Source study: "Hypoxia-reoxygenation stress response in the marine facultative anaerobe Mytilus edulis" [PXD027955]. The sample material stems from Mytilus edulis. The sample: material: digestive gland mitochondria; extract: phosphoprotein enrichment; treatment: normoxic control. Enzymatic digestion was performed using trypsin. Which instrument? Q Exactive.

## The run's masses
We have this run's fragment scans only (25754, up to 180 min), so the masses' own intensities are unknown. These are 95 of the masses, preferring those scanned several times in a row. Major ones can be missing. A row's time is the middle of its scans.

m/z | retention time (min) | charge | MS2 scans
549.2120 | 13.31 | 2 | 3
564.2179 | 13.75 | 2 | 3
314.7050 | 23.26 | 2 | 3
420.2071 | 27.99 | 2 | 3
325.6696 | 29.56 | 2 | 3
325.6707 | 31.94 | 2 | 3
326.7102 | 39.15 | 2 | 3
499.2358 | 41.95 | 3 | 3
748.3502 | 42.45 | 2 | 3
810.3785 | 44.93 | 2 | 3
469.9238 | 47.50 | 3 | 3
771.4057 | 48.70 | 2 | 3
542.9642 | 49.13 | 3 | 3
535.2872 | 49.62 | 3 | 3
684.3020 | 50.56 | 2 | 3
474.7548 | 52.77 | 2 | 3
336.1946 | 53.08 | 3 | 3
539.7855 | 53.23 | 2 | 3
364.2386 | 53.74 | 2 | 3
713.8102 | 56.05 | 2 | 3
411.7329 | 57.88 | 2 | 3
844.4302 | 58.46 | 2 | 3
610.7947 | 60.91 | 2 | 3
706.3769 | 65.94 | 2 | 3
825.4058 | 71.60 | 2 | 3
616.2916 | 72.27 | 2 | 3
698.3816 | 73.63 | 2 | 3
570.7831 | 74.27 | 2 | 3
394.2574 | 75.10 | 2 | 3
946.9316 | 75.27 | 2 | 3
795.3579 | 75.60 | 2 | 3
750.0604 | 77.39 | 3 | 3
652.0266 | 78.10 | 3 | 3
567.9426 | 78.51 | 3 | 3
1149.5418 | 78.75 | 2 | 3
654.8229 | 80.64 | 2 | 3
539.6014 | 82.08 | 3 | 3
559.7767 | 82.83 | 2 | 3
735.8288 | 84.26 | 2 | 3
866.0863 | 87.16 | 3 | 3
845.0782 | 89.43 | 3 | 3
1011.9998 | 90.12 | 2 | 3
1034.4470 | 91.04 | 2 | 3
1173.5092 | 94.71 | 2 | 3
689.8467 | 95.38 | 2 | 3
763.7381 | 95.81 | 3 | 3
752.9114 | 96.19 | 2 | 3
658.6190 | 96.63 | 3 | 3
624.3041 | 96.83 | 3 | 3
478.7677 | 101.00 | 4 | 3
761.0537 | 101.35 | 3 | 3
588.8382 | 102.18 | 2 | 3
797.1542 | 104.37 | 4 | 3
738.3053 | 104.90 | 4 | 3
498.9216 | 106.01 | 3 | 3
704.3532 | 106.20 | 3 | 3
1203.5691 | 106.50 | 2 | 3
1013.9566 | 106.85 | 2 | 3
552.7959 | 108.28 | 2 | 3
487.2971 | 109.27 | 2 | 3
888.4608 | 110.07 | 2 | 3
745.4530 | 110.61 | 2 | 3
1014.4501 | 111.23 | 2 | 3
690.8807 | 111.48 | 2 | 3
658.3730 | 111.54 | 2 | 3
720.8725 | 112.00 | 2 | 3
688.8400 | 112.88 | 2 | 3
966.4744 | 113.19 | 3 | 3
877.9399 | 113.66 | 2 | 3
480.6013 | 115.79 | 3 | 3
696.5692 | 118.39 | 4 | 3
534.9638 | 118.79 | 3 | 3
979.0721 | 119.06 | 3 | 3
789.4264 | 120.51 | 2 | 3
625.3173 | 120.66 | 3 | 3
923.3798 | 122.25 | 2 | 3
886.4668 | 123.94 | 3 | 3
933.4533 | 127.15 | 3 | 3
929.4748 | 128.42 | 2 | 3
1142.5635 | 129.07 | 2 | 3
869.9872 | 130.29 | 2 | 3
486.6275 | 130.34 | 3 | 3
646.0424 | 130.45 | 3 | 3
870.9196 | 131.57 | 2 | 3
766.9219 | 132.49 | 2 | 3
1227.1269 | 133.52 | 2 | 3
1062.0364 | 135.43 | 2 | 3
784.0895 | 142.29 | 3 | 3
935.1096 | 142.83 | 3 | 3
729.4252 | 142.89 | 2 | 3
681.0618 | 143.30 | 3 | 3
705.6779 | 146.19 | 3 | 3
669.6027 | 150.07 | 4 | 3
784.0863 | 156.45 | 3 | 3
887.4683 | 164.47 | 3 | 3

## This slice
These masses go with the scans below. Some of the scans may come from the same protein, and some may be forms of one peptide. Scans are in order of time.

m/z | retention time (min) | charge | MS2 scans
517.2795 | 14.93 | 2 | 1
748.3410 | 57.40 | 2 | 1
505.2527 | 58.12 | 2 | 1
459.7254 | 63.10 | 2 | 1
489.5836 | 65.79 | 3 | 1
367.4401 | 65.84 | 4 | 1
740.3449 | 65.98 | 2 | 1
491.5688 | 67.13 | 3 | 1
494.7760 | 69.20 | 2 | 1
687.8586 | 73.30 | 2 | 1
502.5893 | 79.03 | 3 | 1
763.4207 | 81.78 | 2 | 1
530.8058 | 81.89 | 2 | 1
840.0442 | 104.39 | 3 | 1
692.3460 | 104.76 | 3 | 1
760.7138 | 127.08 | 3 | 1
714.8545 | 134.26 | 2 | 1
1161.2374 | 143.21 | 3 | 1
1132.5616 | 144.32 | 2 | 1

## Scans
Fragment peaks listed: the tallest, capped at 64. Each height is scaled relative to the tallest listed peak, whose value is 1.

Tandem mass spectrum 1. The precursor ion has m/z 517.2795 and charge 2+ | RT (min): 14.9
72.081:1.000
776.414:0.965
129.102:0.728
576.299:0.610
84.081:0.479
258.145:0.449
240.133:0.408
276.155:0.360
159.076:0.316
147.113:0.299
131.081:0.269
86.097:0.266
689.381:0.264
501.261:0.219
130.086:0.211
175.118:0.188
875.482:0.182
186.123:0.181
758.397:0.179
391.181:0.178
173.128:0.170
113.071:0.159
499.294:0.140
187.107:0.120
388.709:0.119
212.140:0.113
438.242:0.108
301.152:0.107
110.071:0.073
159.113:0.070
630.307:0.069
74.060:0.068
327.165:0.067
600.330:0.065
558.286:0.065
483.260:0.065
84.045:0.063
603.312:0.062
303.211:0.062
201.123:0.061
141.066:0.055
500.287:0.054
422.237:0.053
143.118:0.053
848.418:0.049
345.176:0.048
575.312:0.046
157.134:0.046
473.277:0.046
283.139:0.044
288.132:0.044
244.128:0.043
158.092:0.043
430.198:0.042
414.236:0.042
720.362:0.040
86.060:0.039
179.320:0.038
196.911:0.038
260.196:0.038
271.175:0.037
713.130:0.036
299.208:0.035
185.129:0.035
First choice: GTVSLGKDEK
Match probability: 99%
Runners-up: none
Peaks accounted for:
| m/z | ion |
|---|---|
| 72.081 | immonium V |
| 74.060 | immonium T |
| 84.045 | immonium E-H2O |
| 84.081 | immonium K-NH3 |
| 86.097 | immonium L/I |
| 129.102 | y1-H2O |
| 130.086 | y1-NH3 |
| 131.081 | a2 |
| 141.066 | b2-H2O |
| 147.113 | y1 |
| 159.076 | b2 |
| 159.113 | int. VS-CO |
| 173.128 | int. TV-CO |
| 186.123 | int. GK |
| 187.107 | int. VS |
| 201.123 | int. TV |
| 240.133 | b3-H2O |
| 244.128 | int. KD |
| 258.145 | b3 |
| 276.155 | y2 |
| 299.208 | int. LGK |
| 301.152 | int. GKD |
| 327.165 | b4-H2O |
| 345.176 | b4 |
| 388.709 | y7++ |
| 391.181 | y3 |
| 414.236 | int. LGKD |
| 438.242 | y8++ |
| 501.261 | y4-H2O |
| 558.286 | y5-H2O |
| 576.299 | y5 |
| 689.381 | y6 |
| 758.397 | b8 |
| 776.414 | y7 |
| 875.482 | y8 |

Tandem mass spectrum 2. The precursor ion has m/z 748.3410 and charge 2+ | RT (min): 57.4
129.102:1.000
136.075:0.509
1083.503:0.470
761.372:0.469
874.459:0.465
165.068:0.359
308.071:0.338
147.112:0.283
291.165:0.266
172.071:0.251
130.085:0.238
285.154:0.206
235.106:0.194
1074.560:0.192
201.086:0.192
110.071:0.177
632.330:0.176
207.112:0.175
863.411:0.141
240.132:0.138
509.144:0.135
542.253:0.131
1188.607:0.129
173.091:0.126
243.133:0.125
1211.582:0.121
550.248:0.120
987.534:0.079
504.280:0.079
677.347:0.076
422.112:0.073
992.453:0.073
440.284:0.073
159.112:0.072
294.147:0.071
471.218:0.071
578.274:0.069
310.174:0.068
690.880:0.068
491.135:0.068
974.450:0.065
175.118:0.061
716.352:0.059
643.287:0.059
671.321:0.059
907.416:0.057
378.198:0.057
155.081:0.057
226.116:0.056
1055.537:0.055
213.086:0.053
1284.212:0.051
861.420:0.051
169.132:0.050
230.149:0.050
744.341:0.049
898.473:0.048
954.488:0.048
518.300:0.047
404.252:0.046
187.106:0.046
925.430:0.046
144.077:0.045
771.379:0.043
First choice: M(ox)C(cam)NSIIENNLGSK
Match probability: 90%
Runners-up: none
Peaks accounted for:
| m/z | ion |
|---|---|
| 129.102 | y1-H2O |
| 130.085 | y1-NH3 |
| 147.112 | y1 |
| 285.154 | int. NLG |
| 291.165 | y3 |
| 308.071 | b2 |
| 404.252 | y4 |
| 422.112 | b3 |
| 471.218 | int. IENN |
| 491.135 | b4-H2O |
| 509.144 | b4 |
| 518.300 | y5 |
| 632.330 | y6 |
| 744.341 | y7-NH3 |
| 761.372 | y7 |
| 874.459 | y8 |
| 987.534 | y9 |
| 1074.560 | y10 |
| 1188.607 | y11 |

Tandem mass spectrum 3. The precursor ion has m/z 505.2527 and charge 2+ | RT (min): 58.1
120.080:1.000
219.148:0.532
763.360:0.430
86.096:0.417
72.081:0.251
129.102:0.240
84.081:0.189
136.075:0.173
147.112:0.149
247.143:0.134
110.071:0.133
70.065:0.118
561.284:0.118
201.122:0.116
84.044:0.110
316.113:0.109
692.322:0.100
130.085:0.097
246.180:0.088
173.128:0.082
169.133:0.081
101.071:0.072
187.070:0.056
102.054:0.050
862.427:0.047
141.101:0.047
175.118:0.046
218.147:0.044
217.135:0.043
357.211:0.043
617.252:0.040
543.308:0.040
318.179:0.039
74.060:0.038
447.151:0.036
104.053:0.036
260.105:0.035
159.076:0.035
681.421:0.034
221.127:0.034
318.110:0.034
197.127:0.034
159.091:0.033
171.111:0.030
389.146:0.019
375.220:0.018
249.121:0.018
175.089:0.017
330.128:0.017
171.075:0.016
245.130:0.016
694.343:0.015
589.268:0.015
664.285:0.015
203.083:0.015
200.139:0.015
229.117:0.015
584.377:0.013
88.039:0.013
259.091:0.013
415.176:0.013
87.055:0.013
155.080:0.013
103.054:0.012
First choice: FVAMGEEVK
Match probability: 99%
Runners-up: none
Peaks accounted for:
| m/z | ion |
|---|---|
| 72.081 | immonium V |
| 84.044 | immonium E-H2O |
| 84.081 | immonium K-NH3 |
| 102.054 | immonium E |
| 104.053 | immonium M |
| 120.080 | immonium F |
| 129.102 | y1-H2O |
| 130.085 | y1-NH3 |
| 147.112 | y1 |
| 159.076 | int. GE-CO |
| 171.111 | int. VA |
| 175.089 | int. AM-CO |
| 187.070 | int. GE |
| 201.122 | int. EV-CO |
| 203.083 | int. AM |
| 219.148 | a2 |
| 229.117 | int. EV |
| 246.180 | y2 |
| 247.143 | b2 |
| 259.091 | int. EE |
| 260.105 | int. AMG |
| 316.113 | int. GEE |
| 318.110 | int. MGE |
| 318.179 | b3 |
| 357.211 | y3-H2O |
| 375.220 | y3 |
| 389.146 | int. AMGE |
| 447.151 | int. MGEE |
| 561.284 | y5 |
| 692.322 | y6 |
| 763.360 | y7 |
| 862.427 | y8 |

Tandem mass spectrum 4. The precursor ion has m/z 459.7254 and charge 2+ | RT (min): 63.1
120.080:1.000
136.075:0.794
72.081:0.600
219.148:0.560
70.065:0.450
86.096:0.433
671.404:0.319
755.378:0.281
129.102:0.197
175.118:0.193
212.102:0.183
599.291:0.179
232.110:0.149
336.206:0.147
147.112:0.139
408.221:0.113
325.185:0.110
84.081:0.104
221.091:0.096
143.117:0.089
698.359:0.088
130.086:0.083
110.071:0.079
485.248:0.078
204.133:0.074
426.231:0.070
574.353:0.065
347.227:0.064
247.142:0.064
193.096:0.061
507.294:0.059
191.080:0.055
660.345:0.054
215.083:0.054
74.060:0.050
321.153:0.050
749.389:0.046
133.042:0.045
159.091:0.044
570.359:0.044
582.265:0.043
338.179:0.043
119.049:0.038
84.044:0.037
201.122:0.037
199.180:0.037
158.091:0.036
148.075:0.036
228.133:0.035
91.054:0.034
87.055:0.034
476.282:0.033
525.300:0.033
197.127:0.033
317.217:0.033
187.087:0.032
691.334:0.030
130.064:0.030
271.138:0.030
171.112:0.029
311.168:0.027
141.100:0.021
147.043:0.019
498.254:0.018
First choice: YGVNFYR
Match probability: 99%
Runners-up: none
Peaks accounted for:
| m/z | ion |
|---|---|
| 72.081 | immonium V |
| 87.055 | immonium N |
| 120.080 | immonium F |
| 136.075 | immonium Y |
| 158.091 | y1-NH3 |
| 175.118 | y1 |
| 193.096 | a2 |
| 221.091 | b2 |
| 271.138 | int. GVN |
| 321.153 | y2-NH3 |
| 338.179 | y2 |
| 485.248 | y3 |
| 582.265 | y4-NH3 |
| 599.291 | y4 |
| 698.359 | y5 |
| 755.378 | y6 |

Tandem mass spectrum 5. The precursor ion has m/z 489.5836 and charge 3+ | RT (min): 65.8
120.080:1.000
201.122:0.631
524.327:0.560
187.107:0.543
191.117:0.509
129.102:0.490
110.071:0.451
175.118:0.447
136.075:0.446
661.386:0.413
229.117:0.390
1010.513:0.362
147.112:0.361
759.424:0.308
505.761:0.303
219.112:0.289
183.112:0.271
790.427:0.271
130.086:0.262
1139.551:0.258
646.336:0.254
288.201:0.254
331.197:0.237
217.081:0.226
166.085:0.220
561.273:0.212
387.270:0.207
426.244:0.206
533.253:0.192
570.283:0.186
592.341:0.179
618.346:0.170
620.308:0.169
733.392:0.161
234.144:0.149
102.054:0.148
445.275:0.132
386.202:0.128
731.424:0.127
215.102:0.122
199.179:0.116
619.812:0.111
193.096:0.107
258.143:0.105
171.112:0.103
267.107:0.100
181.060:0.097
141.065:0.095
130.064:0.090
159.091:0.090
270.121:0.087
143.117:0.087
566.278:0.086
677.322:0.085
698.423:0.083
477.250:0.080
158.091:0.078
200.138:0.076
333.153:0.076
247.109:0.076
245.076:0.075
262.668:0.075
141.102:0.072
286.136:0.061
First choice: IDVEGYEHHVLR
Match probability: 99%
Runners-up: none
Peaks accounted for:
| m/z | ion |
|---|---|
| 102.054 | immonium E |
| 110.071 | immonium H |
| 136.075 | immonium Y |
| 158.091 | y1-NH3 |
| 175.118 | y1 |
| 187.107 | int. DV-CO |
| 201.122 | a2 |
| 215.102 | int. DV |
| 229.117 | b2 |
| 262.668 | y4++ |
| 267.107 | int. EH |
| 286.136 | int. VEG |
| 288.201 | y2 |
| 331.197 | y5++ |
| 387.270 | y3 |
| 477.250 | y7++ |
| 505.761 | y8++ |
| 524.327 | y4 |
| 561.273 | y9-H2O++ |
| 570.283 | y9++ |
| 619.812 | y10++ |
| 661.386 | y5 |
| 790.427 | y6 |
| 1010.513 | y8 |
| 1139.551 | y9 |

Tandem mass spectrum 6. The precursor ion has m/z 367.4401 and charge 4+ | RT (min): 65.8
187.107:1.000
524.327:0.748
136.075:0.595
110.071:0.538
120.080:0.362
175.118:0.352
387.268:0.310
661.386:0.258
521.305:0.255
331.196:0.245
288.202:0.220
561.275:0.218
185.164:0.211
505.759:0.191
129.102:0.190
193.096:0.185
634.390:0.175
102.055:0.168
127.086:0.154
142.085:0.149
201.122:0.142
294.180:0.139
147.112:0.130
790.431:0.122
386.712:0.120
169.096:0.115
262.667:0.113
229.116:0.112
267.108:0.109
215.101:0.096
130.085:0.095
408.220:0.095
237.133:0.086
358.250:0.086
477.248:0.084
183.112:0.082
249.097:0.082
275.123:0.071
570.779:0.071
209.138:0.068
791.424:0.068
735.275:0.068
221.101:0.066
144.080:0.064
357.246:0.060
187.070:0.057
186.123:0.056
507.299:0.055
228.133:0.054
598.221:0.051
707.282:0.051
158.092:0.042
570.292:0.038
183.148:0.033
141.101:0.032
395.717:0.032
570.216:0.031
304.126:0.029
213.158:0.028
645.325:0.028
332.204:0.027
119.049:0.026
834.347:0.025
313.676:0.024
Same neutral mass as scan 5, at another charge and at about the same time. The peaks in common include scan 5's y3, y4, y4++, y5, y5++, y6, y7++ and y8++.
First choice: IDVEGYEHHVLR
Match probability: 99%
Runners-up: none
Peaks accounted for:
| m/z | ion |
|---|---|
| 102.055 | immonium E |
| 110.071 | immonium H |
| 136.075 | immonium Y |
| 158.092 | y1-NH3 |
| 175.118 | y1 |
| 185.164 | int. VL-CO |
| 187.070 | int. EG |
| 187.107 | int. DV-CO |
| 201.122 | a2 |
| 209.138 | int. HV-CO |
| 213.158 | int. VL |
| 215.101 | int. DV |
| 229.116 | b2 |
| 237.133 | int. HV |
| 249.097 | int. EH-H2O |
| 262.667 | y4++ |
| 267.108 | int. EH |
| 275.123 | int. HH |
| 288.202 | y2 |
| 331.196 | y5++ |
| 386.712 | y6-H2O++ |
| 387.268 | y3 |
| 395.717 | y6++ |
| 477.248 | y7++ |
| 505.759 | y8++ |
| 507.299 | y4-NH3 |
| 524.327 | y4 |
| 561.275 | y9-H2O++ |
| 661.386 | y5 |
| 790.431 | y6 |

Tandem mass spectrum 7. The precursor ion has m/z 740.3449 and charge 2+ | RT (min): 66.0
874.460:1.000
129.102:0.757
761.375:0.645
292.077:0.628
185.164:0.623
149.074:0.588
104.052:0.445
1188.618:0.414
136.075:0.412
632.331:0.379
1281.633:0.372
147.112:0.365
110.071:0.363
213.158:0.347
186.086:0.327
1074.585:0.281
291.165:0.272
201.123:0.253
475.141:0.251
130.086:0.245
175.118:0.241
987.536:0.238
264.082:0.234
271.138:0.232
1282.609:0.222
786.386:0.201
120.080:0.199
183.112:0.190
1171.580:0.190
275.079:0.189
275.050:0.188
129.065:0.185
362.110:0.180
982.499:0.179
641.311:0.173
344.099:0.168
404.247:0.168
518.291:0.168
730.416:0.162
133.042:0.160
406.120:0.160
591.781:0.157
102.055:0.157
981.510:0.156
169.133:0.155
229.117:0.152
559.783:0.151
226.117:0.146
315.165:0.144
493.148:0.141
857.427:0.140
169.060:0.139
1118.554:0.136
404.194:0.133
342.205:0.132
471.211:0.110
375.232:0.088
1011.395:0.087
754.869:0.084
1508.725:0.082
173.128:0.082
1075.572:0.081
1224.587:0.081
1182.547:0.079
Relative to scan 2, the neutral mass is about 15.99 Da lighter. Recurring here: that scan's y3, y4, y5, y6, y7, y8, y9 and y11. Shifted by that mass: that scan's b2 to 292.077, b3 to 406.120, b4 to 493.148.
First choice: MC(cam)NSIIENNLGSK
Match probability: 90%
Runners-up: none
Peaks accounted for:
| m/z | ion |
|---|---|
| 102.055 | immonium E |
| 104.052 | immonium M |
| 129.102 | y1-H2O |
| 130.086 | y1-NH3 |
| 133.042 | immonium C(cam) |
| 147.112 | y1 |
| 173.128 | int. SI-CO |
| 183.112 | int. SI-H2O |
| 201.123 | int. SI |
| 264.082 | a2 |
| 275.079 | int. C(cam)N |
| 291.165 | y3 |
| 292.077 | b2 |
| 315.165 | int. NSI |
| 344.099 | int. C(cam)NS-H2O |
| 362.110 | int. C(cam)NS |
| 404.247 | y4 |
| 406.120 | b3 |
| 475.141 | b4-H2O |
| 493.148 | b4 |
| 518.291 | y5 |
| 632.331 | y6 |
| 761.375 | y7 |
| 857.427 | y8-NH3 |
| 874.460 | y8 |
| 987.536 | y9 |
| 1074.585 | y10 |
| 1171.580 | y11-NH3 |
| 1188.618 | y11 |

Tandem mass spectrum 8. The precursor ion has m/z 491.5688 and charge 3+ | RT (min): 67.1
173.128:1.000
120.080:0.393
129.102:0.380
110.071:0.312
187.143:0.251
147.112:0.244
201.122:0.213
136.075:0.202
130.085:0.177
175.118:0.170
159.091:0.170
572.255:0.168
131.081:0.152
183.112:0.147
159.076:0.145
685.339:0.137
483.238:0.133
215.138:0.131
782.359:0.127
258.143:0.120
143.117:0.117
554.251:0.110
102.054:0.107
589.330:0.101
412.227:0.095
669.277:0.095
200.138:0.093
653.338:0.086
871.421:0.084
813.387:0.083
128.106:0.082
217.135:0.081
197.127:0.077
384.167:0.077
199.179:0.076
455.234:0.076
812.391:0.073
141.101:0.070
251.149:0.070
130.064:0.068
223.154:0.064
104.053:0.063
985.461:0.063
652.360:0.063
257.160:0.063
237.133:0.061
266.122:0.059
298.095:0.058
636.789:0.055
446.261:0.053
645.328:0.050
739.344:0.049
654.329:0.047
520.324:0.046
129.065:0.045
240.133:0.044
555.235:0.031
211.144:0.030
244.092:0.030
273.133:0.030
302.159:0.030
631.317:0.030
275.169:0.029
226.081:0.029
First choice: SLSAENWLC(cam)HQK
Match probability: 99%
Runners-up: none
Peaks accounted for:
| m/z | ion |
|---|---|
| 102.054 | immonium E |
| 110.071 | immonium H |
| 129.102 | y1-H2O |
| 130.085 | y1-NH3 |
| 147.112 | y1 |
| 159.091 | immonium W |
| 173.128 | a2 |
| 183.112 | b2-H2O |
| 201.122 | b2 |
| 257.160 | y2-H2O |
| 258.143 | y2-NH3 |
| 275.169 | y2 |
| 412.227 | y3 |
| 554.251 | y4-H2O |
| 555.235 | y4-NH3 |
| 572.255 | y4 |
| 636.789 | y10++ |
| 685.339 | y5 |
| 871.421 | y6 |
| 985.461 | y7 |

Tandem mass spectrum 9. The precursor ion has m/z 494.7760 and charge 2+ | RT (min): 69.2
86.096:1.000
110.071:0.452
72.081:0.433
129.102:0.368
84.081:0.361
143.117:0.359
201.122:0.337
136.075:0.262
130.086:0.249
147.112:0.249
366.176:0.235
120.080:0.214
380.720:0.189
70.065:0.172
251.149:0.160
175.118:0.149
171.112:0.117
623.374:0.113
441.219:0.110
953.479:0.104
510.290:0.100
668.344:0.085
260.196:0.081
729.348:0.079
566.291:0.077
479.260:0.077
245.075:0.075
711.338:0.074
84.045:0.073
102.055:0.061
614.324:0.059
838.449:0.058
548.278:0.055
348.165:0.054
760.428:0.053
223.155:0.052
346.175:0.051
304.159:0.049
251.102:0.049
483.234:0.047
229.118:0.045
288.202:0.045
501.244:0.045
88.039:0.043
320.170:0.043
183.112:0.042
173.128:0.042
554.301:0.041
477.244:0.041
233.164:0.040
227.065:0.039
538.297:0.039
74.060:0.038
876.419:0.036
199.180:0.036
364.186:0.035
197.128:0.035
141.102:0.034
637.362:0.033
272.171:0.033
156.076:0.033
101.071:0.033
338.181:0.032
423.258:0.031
First choice: DLHLSYLK
Match probability: 99%
Runners-up: none
Peaks accounted for:
| m/z | ion |
|---|---|
| 84.081 | immonium K-NH3 |
| 86.096 | immonium L/I |
| 88.039 | a1 |
| 110.071 | immonium H |
| 129.102 | y1-H2O |
| 130.086 | y1-NH3 |
| 136.075 | immonium Y |
| 147.112 | y1 |
| 201.122 | a2 |
| 223.155 | int. LH-CO |
| 229.118 | b2 |
| 251.102 | int. SY |
| 251.149 | int. LH |
| 260.196 | y2 |
| 338.181 | a3 |
| 346.175 | int. LSY-H2O |
| 348.165 | b3-H2O |
| 364.186 | int. LSY |
| 366.176 | b3 |
| 380.720 | y6++ |
| 423.258 | y3 |
| 479.260 | b4 |
| 501.244 | int. HLSY |
| 510.290 | y4 |
| 538.297 | a5 |
| 548.278 | b5-H2O |
| 566.291 | b5 |
| 623.374 | y5 |
| 711.338 | b6-H2O |
| 729.348 | b6 |
| 760.428 | y6 |

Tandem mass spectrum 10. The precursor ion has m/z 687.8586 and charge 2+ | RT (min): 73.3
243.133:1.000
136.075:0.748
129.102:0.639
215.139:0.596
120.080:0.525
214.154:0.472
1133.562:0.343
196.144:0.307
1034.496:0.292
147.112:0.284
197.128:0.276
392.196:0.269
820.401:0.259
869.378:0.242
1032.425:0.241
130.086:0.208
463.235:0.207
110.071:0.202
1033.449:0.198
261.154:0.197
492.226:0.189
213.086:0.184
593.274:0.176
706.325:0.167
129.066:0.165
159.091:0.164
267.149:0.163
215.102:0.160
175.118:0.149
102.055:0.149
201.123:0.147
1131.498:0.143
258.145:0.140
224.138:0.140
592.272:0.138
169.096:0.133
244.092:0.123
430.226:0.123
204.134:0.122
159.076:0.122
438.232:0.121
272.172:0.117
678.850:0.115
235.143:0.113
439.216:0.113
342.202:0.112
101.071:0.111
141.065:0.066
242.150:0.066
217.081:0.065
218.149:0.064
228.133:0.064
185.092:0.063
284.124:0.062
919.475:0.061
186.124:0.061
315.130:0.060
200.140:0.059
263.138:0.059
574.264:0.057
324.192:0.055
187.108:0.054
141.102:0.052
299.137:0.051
First choice: QIVDVNLTSEEK
Match probability: 99%
Runners-up: none
Peaks accounted for:
| m/z | ion |
|---|---|
| 101.071 | a1 |
| 102.055 | immonium E |
| 129.102 | y1-H2O |
| 130.086 | y1-NH3 |
| 147.112 | y1 |
| 214.154 | a2 |
| 224.138 | b2-H2O |
| 242.150 | b2 |
| 258.145 | y2-H2O |
| 324.192 | b3-NH3 |
| 438.232 | b4-H2O |
| 439.216 | b4-NH3 |
| 492.226 | y4 |
| 593.274 | y5 |
| 678.850 | p-H2O++ |
| 820.401 | y7 |
| 919.475 | y8 |
| 1034.496 | y9 |
| 1133.562 | y10 |

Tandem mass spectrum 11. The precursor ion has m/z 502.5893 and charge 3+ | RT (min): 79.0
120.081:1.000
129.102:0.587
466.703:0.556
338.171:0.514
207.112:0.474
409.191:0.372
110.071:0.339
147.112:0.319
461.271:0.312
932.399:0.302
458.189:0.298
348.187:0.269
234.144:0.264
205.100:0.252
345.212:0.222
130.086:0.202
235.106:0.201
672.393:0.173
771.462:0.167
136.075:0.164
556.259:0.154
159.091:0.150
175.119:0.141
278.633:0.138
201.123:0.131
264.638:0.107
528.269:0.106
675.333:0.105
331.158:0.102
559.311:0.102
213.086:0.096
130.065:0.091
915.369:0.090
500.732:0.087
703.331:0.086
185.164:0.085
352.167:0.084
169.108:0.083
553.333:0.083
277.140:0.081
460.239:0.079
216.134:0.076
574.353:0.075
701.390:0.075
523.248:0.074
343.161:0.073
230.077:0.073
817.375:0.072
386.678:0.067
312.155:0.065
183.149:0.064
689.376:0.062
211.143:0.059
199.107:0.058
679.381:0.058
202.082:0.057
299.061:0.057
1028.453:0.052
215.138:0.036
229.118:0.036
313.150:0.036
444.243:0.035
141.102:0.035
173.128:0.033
First choice: HRDFFNN(deam)IINSK
Match probability: 98%
Runners-up: none
Peaks accounted for:
| m/z | ion |
|---|---|
| 110.071 | immonium H |
| 120.081 | immonium F |
| 129.102 | y1-H2O |
| 130.086 | y1-NH3 |
| 147.112 | y1 |
| 201.123 | int. N(deam)I-CO |
| 202.082 | int. NS |
| 205.100 | b3++ |
| 216.134 | y2-H2O |
| 229.118 | int. N(deam)I |
| 230.077 | int. NN(deam) |
| 234.144 | y2 |
| 277.140 | b2-NH3 |
| 278.633 | b4++ |
| 331.158 | y3-NH3 |
| 343.161 | b5-H2O++ |
| 348.187 | y3 |
| 352.167 | b5++ |
| 409.191 | b3 |
| 444.243 | y4-NH3 |
| 458.189 | b7-NH3++ |
| 461.271 | y4 |
| 466.703 | b7++ |
| 523.248 | b8++ |
| 528.269 | a4 |
| 556.259 | b4 |
| 574.353 | y5 |
| 675.333 | a5 |
| 689.376 | y6 |
| 703.331 | b5 |
| 817.375 | b6 |
| 915.369 | b7-NH3 |
| 932.399 | b7 |
| 1028.453 | b8-NH3 |

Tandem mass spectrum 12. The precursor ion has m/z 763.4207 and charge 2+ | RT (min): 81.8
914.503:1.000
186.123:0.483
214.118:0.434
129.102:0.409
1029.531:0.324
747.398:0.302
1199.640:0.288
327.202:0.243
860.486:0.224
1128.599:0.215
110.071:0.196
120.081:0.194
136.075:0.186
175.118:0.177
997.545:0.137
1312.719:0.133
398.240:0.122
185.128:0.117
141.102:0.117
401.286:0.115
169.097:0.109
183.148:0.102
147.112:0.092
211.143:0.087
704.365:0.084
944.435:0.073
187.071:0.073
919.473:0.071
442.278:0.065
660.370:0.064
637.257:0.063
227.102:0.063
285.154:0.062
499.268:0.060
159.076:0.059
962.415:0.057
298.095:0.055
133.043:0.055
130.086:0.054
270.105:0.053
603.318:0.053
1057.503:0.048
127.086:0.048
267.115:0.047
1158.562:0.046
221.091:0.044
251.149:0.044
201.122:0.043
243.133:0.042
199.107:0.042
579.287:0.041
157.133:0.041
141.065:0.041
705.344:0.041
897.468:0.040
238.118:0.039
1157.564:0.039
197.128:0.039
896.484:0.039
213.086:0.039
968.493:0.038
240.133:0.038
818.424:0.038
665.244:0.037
First choice: NVIAVDPLTSNVQR
Match probability: 99%
Runners-up: none
Peaks accounted for:
| m/z | ion |
|---|---|
| 157.133 | int. IA-CO |
| 175.118 | y1 |
| 183.148 | int. PL-CO |
| 185.128 | int. IA |
| 186.123 | a2 |
| 211.143 | int. PL |
| 213.086 | int. DP |
| 214.118 | b2 |
| 327.202 | b3 |
| 398.240 | b4 |
| 603.318 | y5 |
| 704.365 | y6 |
| 897.468 | y8-NH3 |
| 914.503 | y8 |
| 1029.531 | y9 |
| 1128.599 | y10 |
| 1199.640 | y11 |
| 1312.719 | y12 |

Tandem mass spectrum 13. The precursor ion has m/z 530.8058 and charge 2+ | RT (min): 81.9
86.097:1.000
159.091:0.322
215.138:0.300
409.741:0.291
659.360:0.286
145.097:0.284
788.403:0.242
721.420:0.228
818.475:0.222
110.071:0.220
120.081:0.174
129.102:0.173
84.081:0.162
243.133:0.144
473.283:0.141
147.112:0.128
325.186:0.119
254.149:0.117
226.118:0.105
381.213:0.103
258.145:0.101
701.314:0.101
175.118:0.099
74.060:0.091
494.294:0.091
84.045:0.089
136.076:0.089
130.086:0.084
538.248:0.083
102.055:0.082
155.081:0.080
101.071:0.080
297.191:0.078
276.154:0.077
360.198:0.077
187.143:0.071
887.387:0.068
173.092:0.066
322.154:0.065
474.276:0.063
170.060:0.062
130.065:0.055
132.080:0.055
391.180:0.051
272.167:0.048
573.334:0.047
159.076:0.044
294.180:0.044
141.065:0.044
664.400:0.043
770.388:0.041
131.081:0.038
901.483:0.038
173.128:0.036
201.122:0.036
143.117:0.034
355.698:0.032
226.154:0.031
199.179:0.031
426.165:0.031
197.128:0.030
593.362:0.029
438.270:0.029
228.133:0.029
First choice: LEPGAVISFK
Match probability: 99%
Runners-up: none
Peaks accounted for:
| m/z | ion |
|---|---|
| 84.045 | immonium E-H2O |
| 84.081 | immonium K-NH3 |
| 86.097 | immonium L/I |
| 102.055 | immonium E |
| 120.081 | immonium F |
| 129.102 | y1-H2O |
| 130.086 | y1-NH3 |
| 147.112 | y1 |
| 155.081 | int. PG |
| 173.128 | int. IS-CO |
| 201.122 | int. IS |
| 215.138 | a2 |
| 226.118 | int. PGA |
| 228.133 | int. GAV |
| 243.133 | b2 |
| 294.180 | y2 |
| 325.186 | int. PGAV |
| 381.213 | y3 |
| 409.741 | y8++ |
| 438.270 | int. PGAVI |
| 494.294 | y4 |
| 593.362 | y5 |
| 664.400 | y6 |
| 721.420 | y7 |
| 818.475 | y8 |
Probable co-eluting peptide: GTIEWLNAR (2+, m/z 530.28): b2 159.076, y1 175.118, y3 360.198, y4 473.283, y5 659.360, y6 788.403, y7 901.483

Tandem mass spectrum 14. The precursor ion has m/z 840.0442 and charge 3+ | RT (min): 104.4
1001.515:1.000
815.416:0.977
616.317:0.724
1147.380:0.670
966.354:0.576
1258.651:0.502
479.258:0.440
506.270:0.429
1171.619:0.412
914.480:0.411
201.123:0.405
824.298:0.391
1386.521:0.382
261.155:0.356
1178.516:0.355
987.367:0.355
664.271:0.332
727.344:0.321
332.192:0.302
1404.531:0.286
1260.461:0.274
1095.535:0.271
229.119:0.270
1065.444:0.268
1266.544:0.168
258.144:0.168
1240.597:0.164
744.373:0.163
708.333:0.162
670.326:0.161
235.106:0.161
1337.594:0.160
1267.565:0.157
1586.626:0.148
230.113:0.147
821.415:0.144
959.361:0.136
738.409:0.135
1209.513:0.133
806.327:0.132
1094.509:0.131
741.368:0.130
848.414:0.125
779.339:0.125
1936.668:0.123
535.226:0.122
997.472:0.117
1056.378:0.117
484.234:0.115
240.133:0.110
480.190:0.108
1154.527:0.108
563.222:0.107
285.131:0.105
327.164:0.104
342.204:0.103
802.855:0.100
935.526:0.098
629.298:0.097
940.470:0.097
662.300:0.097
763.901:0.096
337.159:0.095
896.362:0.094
First choice: DFYHTC(cam)YC(cam)LSGLSVAQHFAGGK
Match probability: 99%
Runners-up: none
Peaks accounted for:
| m/z | ion |
|---|---|
| 201.123 | int. LS |
| 235.106 | a2 |
| 240.133 | y5++ |
| 258.144 | int. LSG |
| 261.155 | y3 |
| 285.131 | int. HF |
| 332.192 | y4 |
| 337.159 | int. AQH |
| 479.258 | y5 |
| 535.226 | a4 |
| 563.222 | b4 |
| 616.317 | y6 |
| 664.271 | b5 |
| 727.344 | y7-NH3 |
| 744.373 | y7 |
| 815.416 | y8 |
| 824.298 | b6 |
| 914.480 | y9 |
| 959.361 | a7 |
| 987.367 | b7 |
| 1001.515 | y10 |
| 1147.380 | b8 |
| 1171.619 | y12 |
| 1258.651 | y13 |
| 1260.461 | b9 |
| 1386.521 | b11-H2O |
| 1404.531 | b11 |
| 1586.626 | b13-H2O |

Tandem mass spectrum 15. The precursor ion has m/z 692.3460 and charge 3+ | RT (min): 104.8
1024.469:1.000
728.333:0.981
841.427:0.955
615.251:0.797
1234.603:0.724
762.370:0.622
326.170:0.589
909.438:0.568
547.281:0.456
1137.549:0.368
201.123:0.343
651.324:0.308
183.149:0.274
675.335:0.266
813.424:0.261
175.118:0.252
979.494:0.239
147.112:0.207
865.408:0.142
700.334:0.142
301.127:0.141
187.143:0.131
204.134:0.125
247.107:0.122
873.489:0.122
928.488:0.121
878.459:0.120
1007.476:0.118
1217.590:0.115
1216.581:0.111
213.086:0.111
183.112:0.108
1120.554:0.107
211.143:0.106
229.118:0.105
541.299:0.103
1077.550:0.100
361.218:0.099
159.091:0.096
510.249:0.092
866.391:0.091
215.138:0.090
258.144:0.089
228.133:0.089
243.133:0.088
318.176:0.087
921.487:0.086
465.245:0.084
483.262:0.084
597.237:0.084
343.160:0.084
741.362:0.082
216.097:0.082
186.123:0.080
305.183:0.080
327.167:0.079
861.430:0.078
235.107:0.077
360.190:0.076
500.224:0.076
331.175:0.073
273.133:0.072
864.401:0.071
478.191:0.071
First choice: HYQADILPLDFSQGEVSR
Match probability: 99%
Runners-up: none
Peaks accounted for:
| m/z | ion |
|---|---|
| 175.118 | y1 |
| 183.149 | int. LP-CO |
| 201.123 | int. DI-CO |
| 211.143 | int. LP |
| 216.097 | int. SQ |
| 229.118 | int. DI |
| 235.107 | int. FS |
| 273.133 | a2 |
| 301.127 | b2 |
| 326.170 | int. PLD |
| 361.218 | y3 |
| 478.191 | int. YQAD |
| 500.224 | b4 |
| 547.281 | y5 |
| 597.237 | b5-H2O |
| 615.251 | b5 |
| 675.335 | y6 |
| 700.334 | a6 |
| 728.333 | b6 |
| 762.370 | y7 |
| 909.438 | y8 |
| 1024.469 | y9 |
| 1137.549 | y10 |
| 1216.581 | y11-H2O |
| 1217.590 | y11-H2O isotope |
| 1234.603 | y11 |

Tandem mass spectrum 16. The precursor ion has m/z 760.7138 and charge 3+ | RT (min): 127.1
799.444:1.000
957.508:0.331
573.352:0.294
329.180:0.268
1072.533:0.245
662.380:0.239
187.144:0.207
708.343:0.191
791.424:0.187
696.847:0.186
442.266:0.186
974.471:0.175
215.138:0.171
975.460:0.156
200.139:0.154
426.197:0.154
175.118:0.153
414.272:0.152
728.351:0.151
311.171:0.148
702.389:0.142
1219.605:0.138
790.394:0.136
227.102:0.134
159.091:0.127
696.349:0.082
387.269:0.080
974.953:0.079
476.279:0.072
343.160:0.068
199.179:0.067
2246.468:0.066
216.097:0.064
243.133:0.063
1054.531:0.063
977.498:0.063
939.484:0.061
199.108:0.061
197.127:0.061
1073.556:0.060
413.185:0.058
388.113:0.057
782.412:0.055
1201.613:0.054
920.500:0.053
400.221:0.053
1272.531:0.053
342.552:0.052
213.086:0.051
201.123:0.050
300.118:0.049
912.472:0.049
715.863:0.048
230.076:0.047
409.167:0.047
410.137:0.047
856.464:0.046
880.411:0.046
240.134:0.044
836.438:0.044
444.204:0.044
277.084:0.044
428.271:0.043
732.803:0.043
First choice: LTNIITEEM(ox)FDGTPEWIVR
Match probability: 99%
Runners-up: none
Peaks accounted for:
| m/z | ion |
|---|---|
| 159.091 | immonium W |
| 175.118 | y1 |
| 187.144 | a2 |
| 197.127 | b2-H2O |
| 199.108 | int. TP |
| 215.138 | b2 |
| 216.097 | int. TN |
| 227.102 | int. PE |
| 277.084 | int. EM(ox) |
| 311.171 | b3-H2O |
| 329.180 | b3 |
| 387.269 | y3 |
| 400.221 | y6++ |
| 410.137 | int. M(ox)FD |
| 414.272 | a4 |
| 442.266 | b4 |
| 573.352 | y4 |
| 702.389 | y5 |
| 782.412 | y6-NH3 |
| 799.444 | y6 |
| 957.508 | y8 |
| 1054.531 | y9-H2O |
| 1072.533 | y9 |
| 1219.605 | y10 |

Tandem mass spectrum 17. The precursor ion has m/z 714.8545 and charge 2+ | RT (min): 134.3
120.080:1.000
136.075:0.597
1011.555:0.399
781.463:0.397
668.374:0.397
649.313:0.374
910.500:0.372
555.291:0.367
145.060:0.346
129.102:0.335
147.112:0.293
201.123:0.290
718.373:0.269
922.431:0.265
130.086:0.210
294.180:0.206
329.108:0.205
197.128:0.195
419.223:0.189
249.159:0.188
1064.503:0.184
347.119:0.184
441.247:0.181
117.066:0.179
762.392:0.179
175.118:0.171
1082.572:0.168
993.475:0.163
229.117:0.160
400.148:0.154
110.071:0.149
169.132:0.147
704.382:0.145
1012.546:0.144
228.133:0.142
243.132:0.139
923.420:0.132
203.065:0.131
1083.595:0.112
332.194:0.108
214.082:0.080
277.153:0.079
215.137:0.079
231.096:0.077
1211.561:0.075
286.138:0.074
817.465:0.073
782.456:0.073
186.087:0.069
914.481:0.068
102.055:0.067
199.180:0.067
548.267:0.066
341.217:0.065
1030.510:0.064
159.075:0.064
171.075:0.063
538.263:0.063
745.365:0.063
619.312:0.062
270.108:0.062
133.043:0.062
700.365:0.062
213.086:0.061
First choice: SGSDATEILNFFK
Match probability: 99%
Runners-up: none
Peaks accounted for:
| m/z | ion |
|---|---|
| 102.055 | immonium E |
| 117.066 | a2 |
| 120.080 | immonium F |
| 129.102 | y1-H2O |
| 130.086 | y1-NH3 |
| 145.060 | b2 |
| 147.112 | y1 |
| 203.065 | int. SD |
| 213.086 | int. TE-H2O |
| 214.082 | b3-H2O |
| 215.137 | int. EI-CO |
| 228.133 | int. LN |
| 231.096 | int. TE |
| 243.132 | int. EI |
| 277.153 | y2-NH3 |
| 294.180 | y2 |
| 329.108 | b4-H2O |
| 341.217 | int. ILN |
| 347.119 | b4 |
| 400.148 | b5-H2O |
| 441.247 | y3 |
| 538.263 | y4-NH3 |
| 555.291 | y4 |
| 668.374 | y5 |
| 781.463 | y6 |
| 910.500 | y7 |
| 1011.555 | y8 |

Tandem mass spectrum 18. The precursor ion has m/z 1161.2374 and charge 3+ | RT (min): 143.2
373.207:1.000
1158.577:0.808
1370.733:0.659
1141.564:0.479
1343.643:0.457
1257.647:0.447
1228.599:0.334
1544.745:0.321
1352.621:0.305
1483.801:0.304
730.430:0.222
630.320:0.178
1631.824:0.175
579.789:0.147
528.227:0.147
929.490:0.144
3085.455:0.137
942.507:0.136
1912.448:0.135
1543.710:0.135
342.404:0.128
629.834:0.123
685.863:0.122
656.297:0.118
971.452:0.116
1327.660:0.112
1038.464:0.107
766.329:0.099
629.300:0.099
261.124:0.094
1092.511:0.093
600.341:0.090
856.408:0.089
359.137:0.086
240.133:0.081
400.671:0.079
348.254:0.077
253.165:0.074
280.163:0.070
First choice: no reliable match

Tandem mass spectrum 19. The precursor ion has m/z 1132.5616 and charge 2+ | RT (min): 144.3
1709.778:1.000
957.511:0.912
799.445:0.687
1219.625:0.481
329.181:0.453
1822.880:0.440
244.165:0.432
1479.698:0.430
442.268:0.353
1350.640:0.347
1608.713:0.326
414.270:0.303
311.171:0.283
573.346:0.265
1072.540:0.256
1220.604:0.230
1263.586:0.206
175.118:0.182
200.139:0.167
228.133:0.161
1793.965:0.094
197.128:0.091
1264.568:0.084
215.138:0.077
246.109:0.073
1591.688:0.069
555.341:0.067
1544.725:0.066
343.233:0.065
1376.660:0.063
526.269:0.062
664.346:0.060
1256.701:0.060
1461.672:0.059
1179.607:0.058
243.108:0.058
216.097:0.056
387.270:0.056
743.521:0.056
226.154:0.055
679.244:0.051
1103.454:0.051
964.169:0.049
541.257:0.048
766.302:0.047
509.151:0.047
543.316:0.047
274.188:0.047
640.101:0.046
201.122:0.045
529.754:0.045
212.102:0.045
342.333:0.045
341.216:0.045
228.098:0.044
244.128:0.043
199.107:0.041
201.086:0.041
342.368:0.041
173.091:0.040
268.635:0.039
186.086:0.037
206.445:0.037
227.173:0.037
Against scan 16, the neutral mass is about 16.01 Da lighter. The peaks in common include scan 16's b4, y1, y3, y4, y6, y8, y9 and y10.
First choice: LTNIITEEMFDGTPEWIVR
Match probability: 99%
Runners-up: none
Peaks accounted for:
| m/z | ion |
|---|---|
| 175.118 | y1 |
| 197.128 | b2-H2O |
| 199.107 | int. TP |
| 200.139 | int. NI-CO |
| 215.138 | b2 |
| 216.097 | int. TN |
| 227.173 | int. II |
| 228.133 | int. NI |
| 274.188 | y2 |
| 311.171 | b3-H2O |
| 329.181 | b3 |
| 341.216 | int. NII |
| 387.270 | y3 |
| 414.270 | a4 |
| 442.268 | b4 |
| 555.341 | b5 |
| 573.346 | y4 |
| 799.445 | y6 |
| 957.511 | y8 |
| 1072.540 | y9 |
| 1219.625 | y10 |
| 1350.640 | y11 |
| 1461.672 | y12-H2O |
| 1479.698 | y12 |
| 1544.725 | b14-H2O |
| 1591.688 | y13-NH3 |
| 1608.713 | y13 |
| 1709.778 | y14 |
| 1822.880 | y15 |

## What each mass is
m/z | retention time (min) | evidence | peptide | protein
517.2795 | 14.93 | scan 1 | GTVSLGKDEK | Methyltransferase FkbM domain-containing protein (A0A8S3TIX9)
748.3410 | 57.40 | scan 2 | M(ox)C(cam)NSIIENNLGSK | Methyltransferase FkbM domain-containing protein (A0A8S3TIX9)
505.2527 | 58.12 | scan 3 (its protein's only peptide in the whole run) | FVAMGEEVK | Translocation protein SEC62 (A0A8S3U0C8) (rests on one peptide)
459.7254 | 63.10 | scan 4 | YGVNFYR | Methyltransferase FkbM domain-containing protein (A0A8S3TIX9)
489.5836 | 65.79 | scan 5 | IDVEGYEHHVLR | Methyltransferase FkbM domain-containing protein (A0A8S3TIX9)
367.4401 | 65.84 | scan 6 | IDVEGYEHHVLR | Methyltransferase FkbM domain-containing protein (A0A8S3TIX9)
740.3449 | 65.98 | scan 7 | MC(cam)NSIIENNLGSK | Methyltransferase FkbM domain-containing protein (A0A8S3TIX9)
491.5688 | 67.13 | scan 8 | SLSAENWLC(cam)HQK | Protein farnesyltransferase subunit beta (A0A8S3U3K2)
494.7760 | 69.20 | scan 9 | DLHLSYLK | Protein farnesyltransferase subunit beta (A0A8S3U3K2)
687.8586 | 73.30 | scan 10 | QIVDVNLTSEEK | Transmembrane 9 superfamily member (A0A8S3TRA1)
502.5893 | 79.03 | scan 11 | HRDFFNN(deam)IINSK | DnaJ homolog subfamily C member 10 (A0A8S3S284)
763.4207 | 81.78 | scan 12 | NVIAVDPLTSNVQR | Methyltransferase FkbM domain-containing protein (A0A8S3TIX9)
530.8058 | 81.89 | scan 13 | LEPGAVISFK | Transmembrane 9 superfamily member (A0A8S3TRA1)
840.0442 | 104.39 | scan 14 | DFYHTC(cam)YC(cam)LSGLSVAQHFAGGK | Protein farnesyltransferase subunit beta (A0A8S3U3K2)
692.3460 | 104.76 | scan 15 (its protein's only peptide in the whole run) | HYQADILPLDFSQGEVSR | SERPINB (A0A8S3PWN8) (rests on one peptide)
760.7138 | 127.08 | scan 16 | LTNIITEEM(ox)FDGTPEWIVR | Protein farnesyltransferase subunit beta (A0A8S3U3K2)
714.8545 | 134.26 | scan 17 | SGSDATEILNFFK | Methyltransferase FkbM domain-containing protein (A0A8S3TIX9)
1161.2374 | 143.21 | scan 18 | no label | -
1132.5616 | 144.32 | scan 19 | LTNIITEEMFDGTPEWIVR | Protein farnesyltransferase subunit beta (A0A8S3U3K2)

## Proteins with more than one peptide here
- Scans 1, 2, 4, 5, 6, 7, 12 and 17: 6 peptides of Methyltransferase FkbM domain-containing protein (MEDL_46342, A0A8S3TIX9). These scans cover residues 908-919, 1095-1101, 1329-1341, 1492-1518 and 1531-1540 of its 1669 residues.
- Scans 8, 9, 14, 16 and 19: 4 peptides of Protein farnesyltransferase subunit beta (MEDL_48015, A0A8S3U3K2). These scans cover residues 65-72, 202-220, 311-322 and 348-369 of its 410 residues.
- Scans 10 and 13: 2 peptides of Transmembrane 9 superfamily member (MEDL_48624, A0A8S3TRA1). These scans cover residues 162-173 and 176-185 of its 582 residues.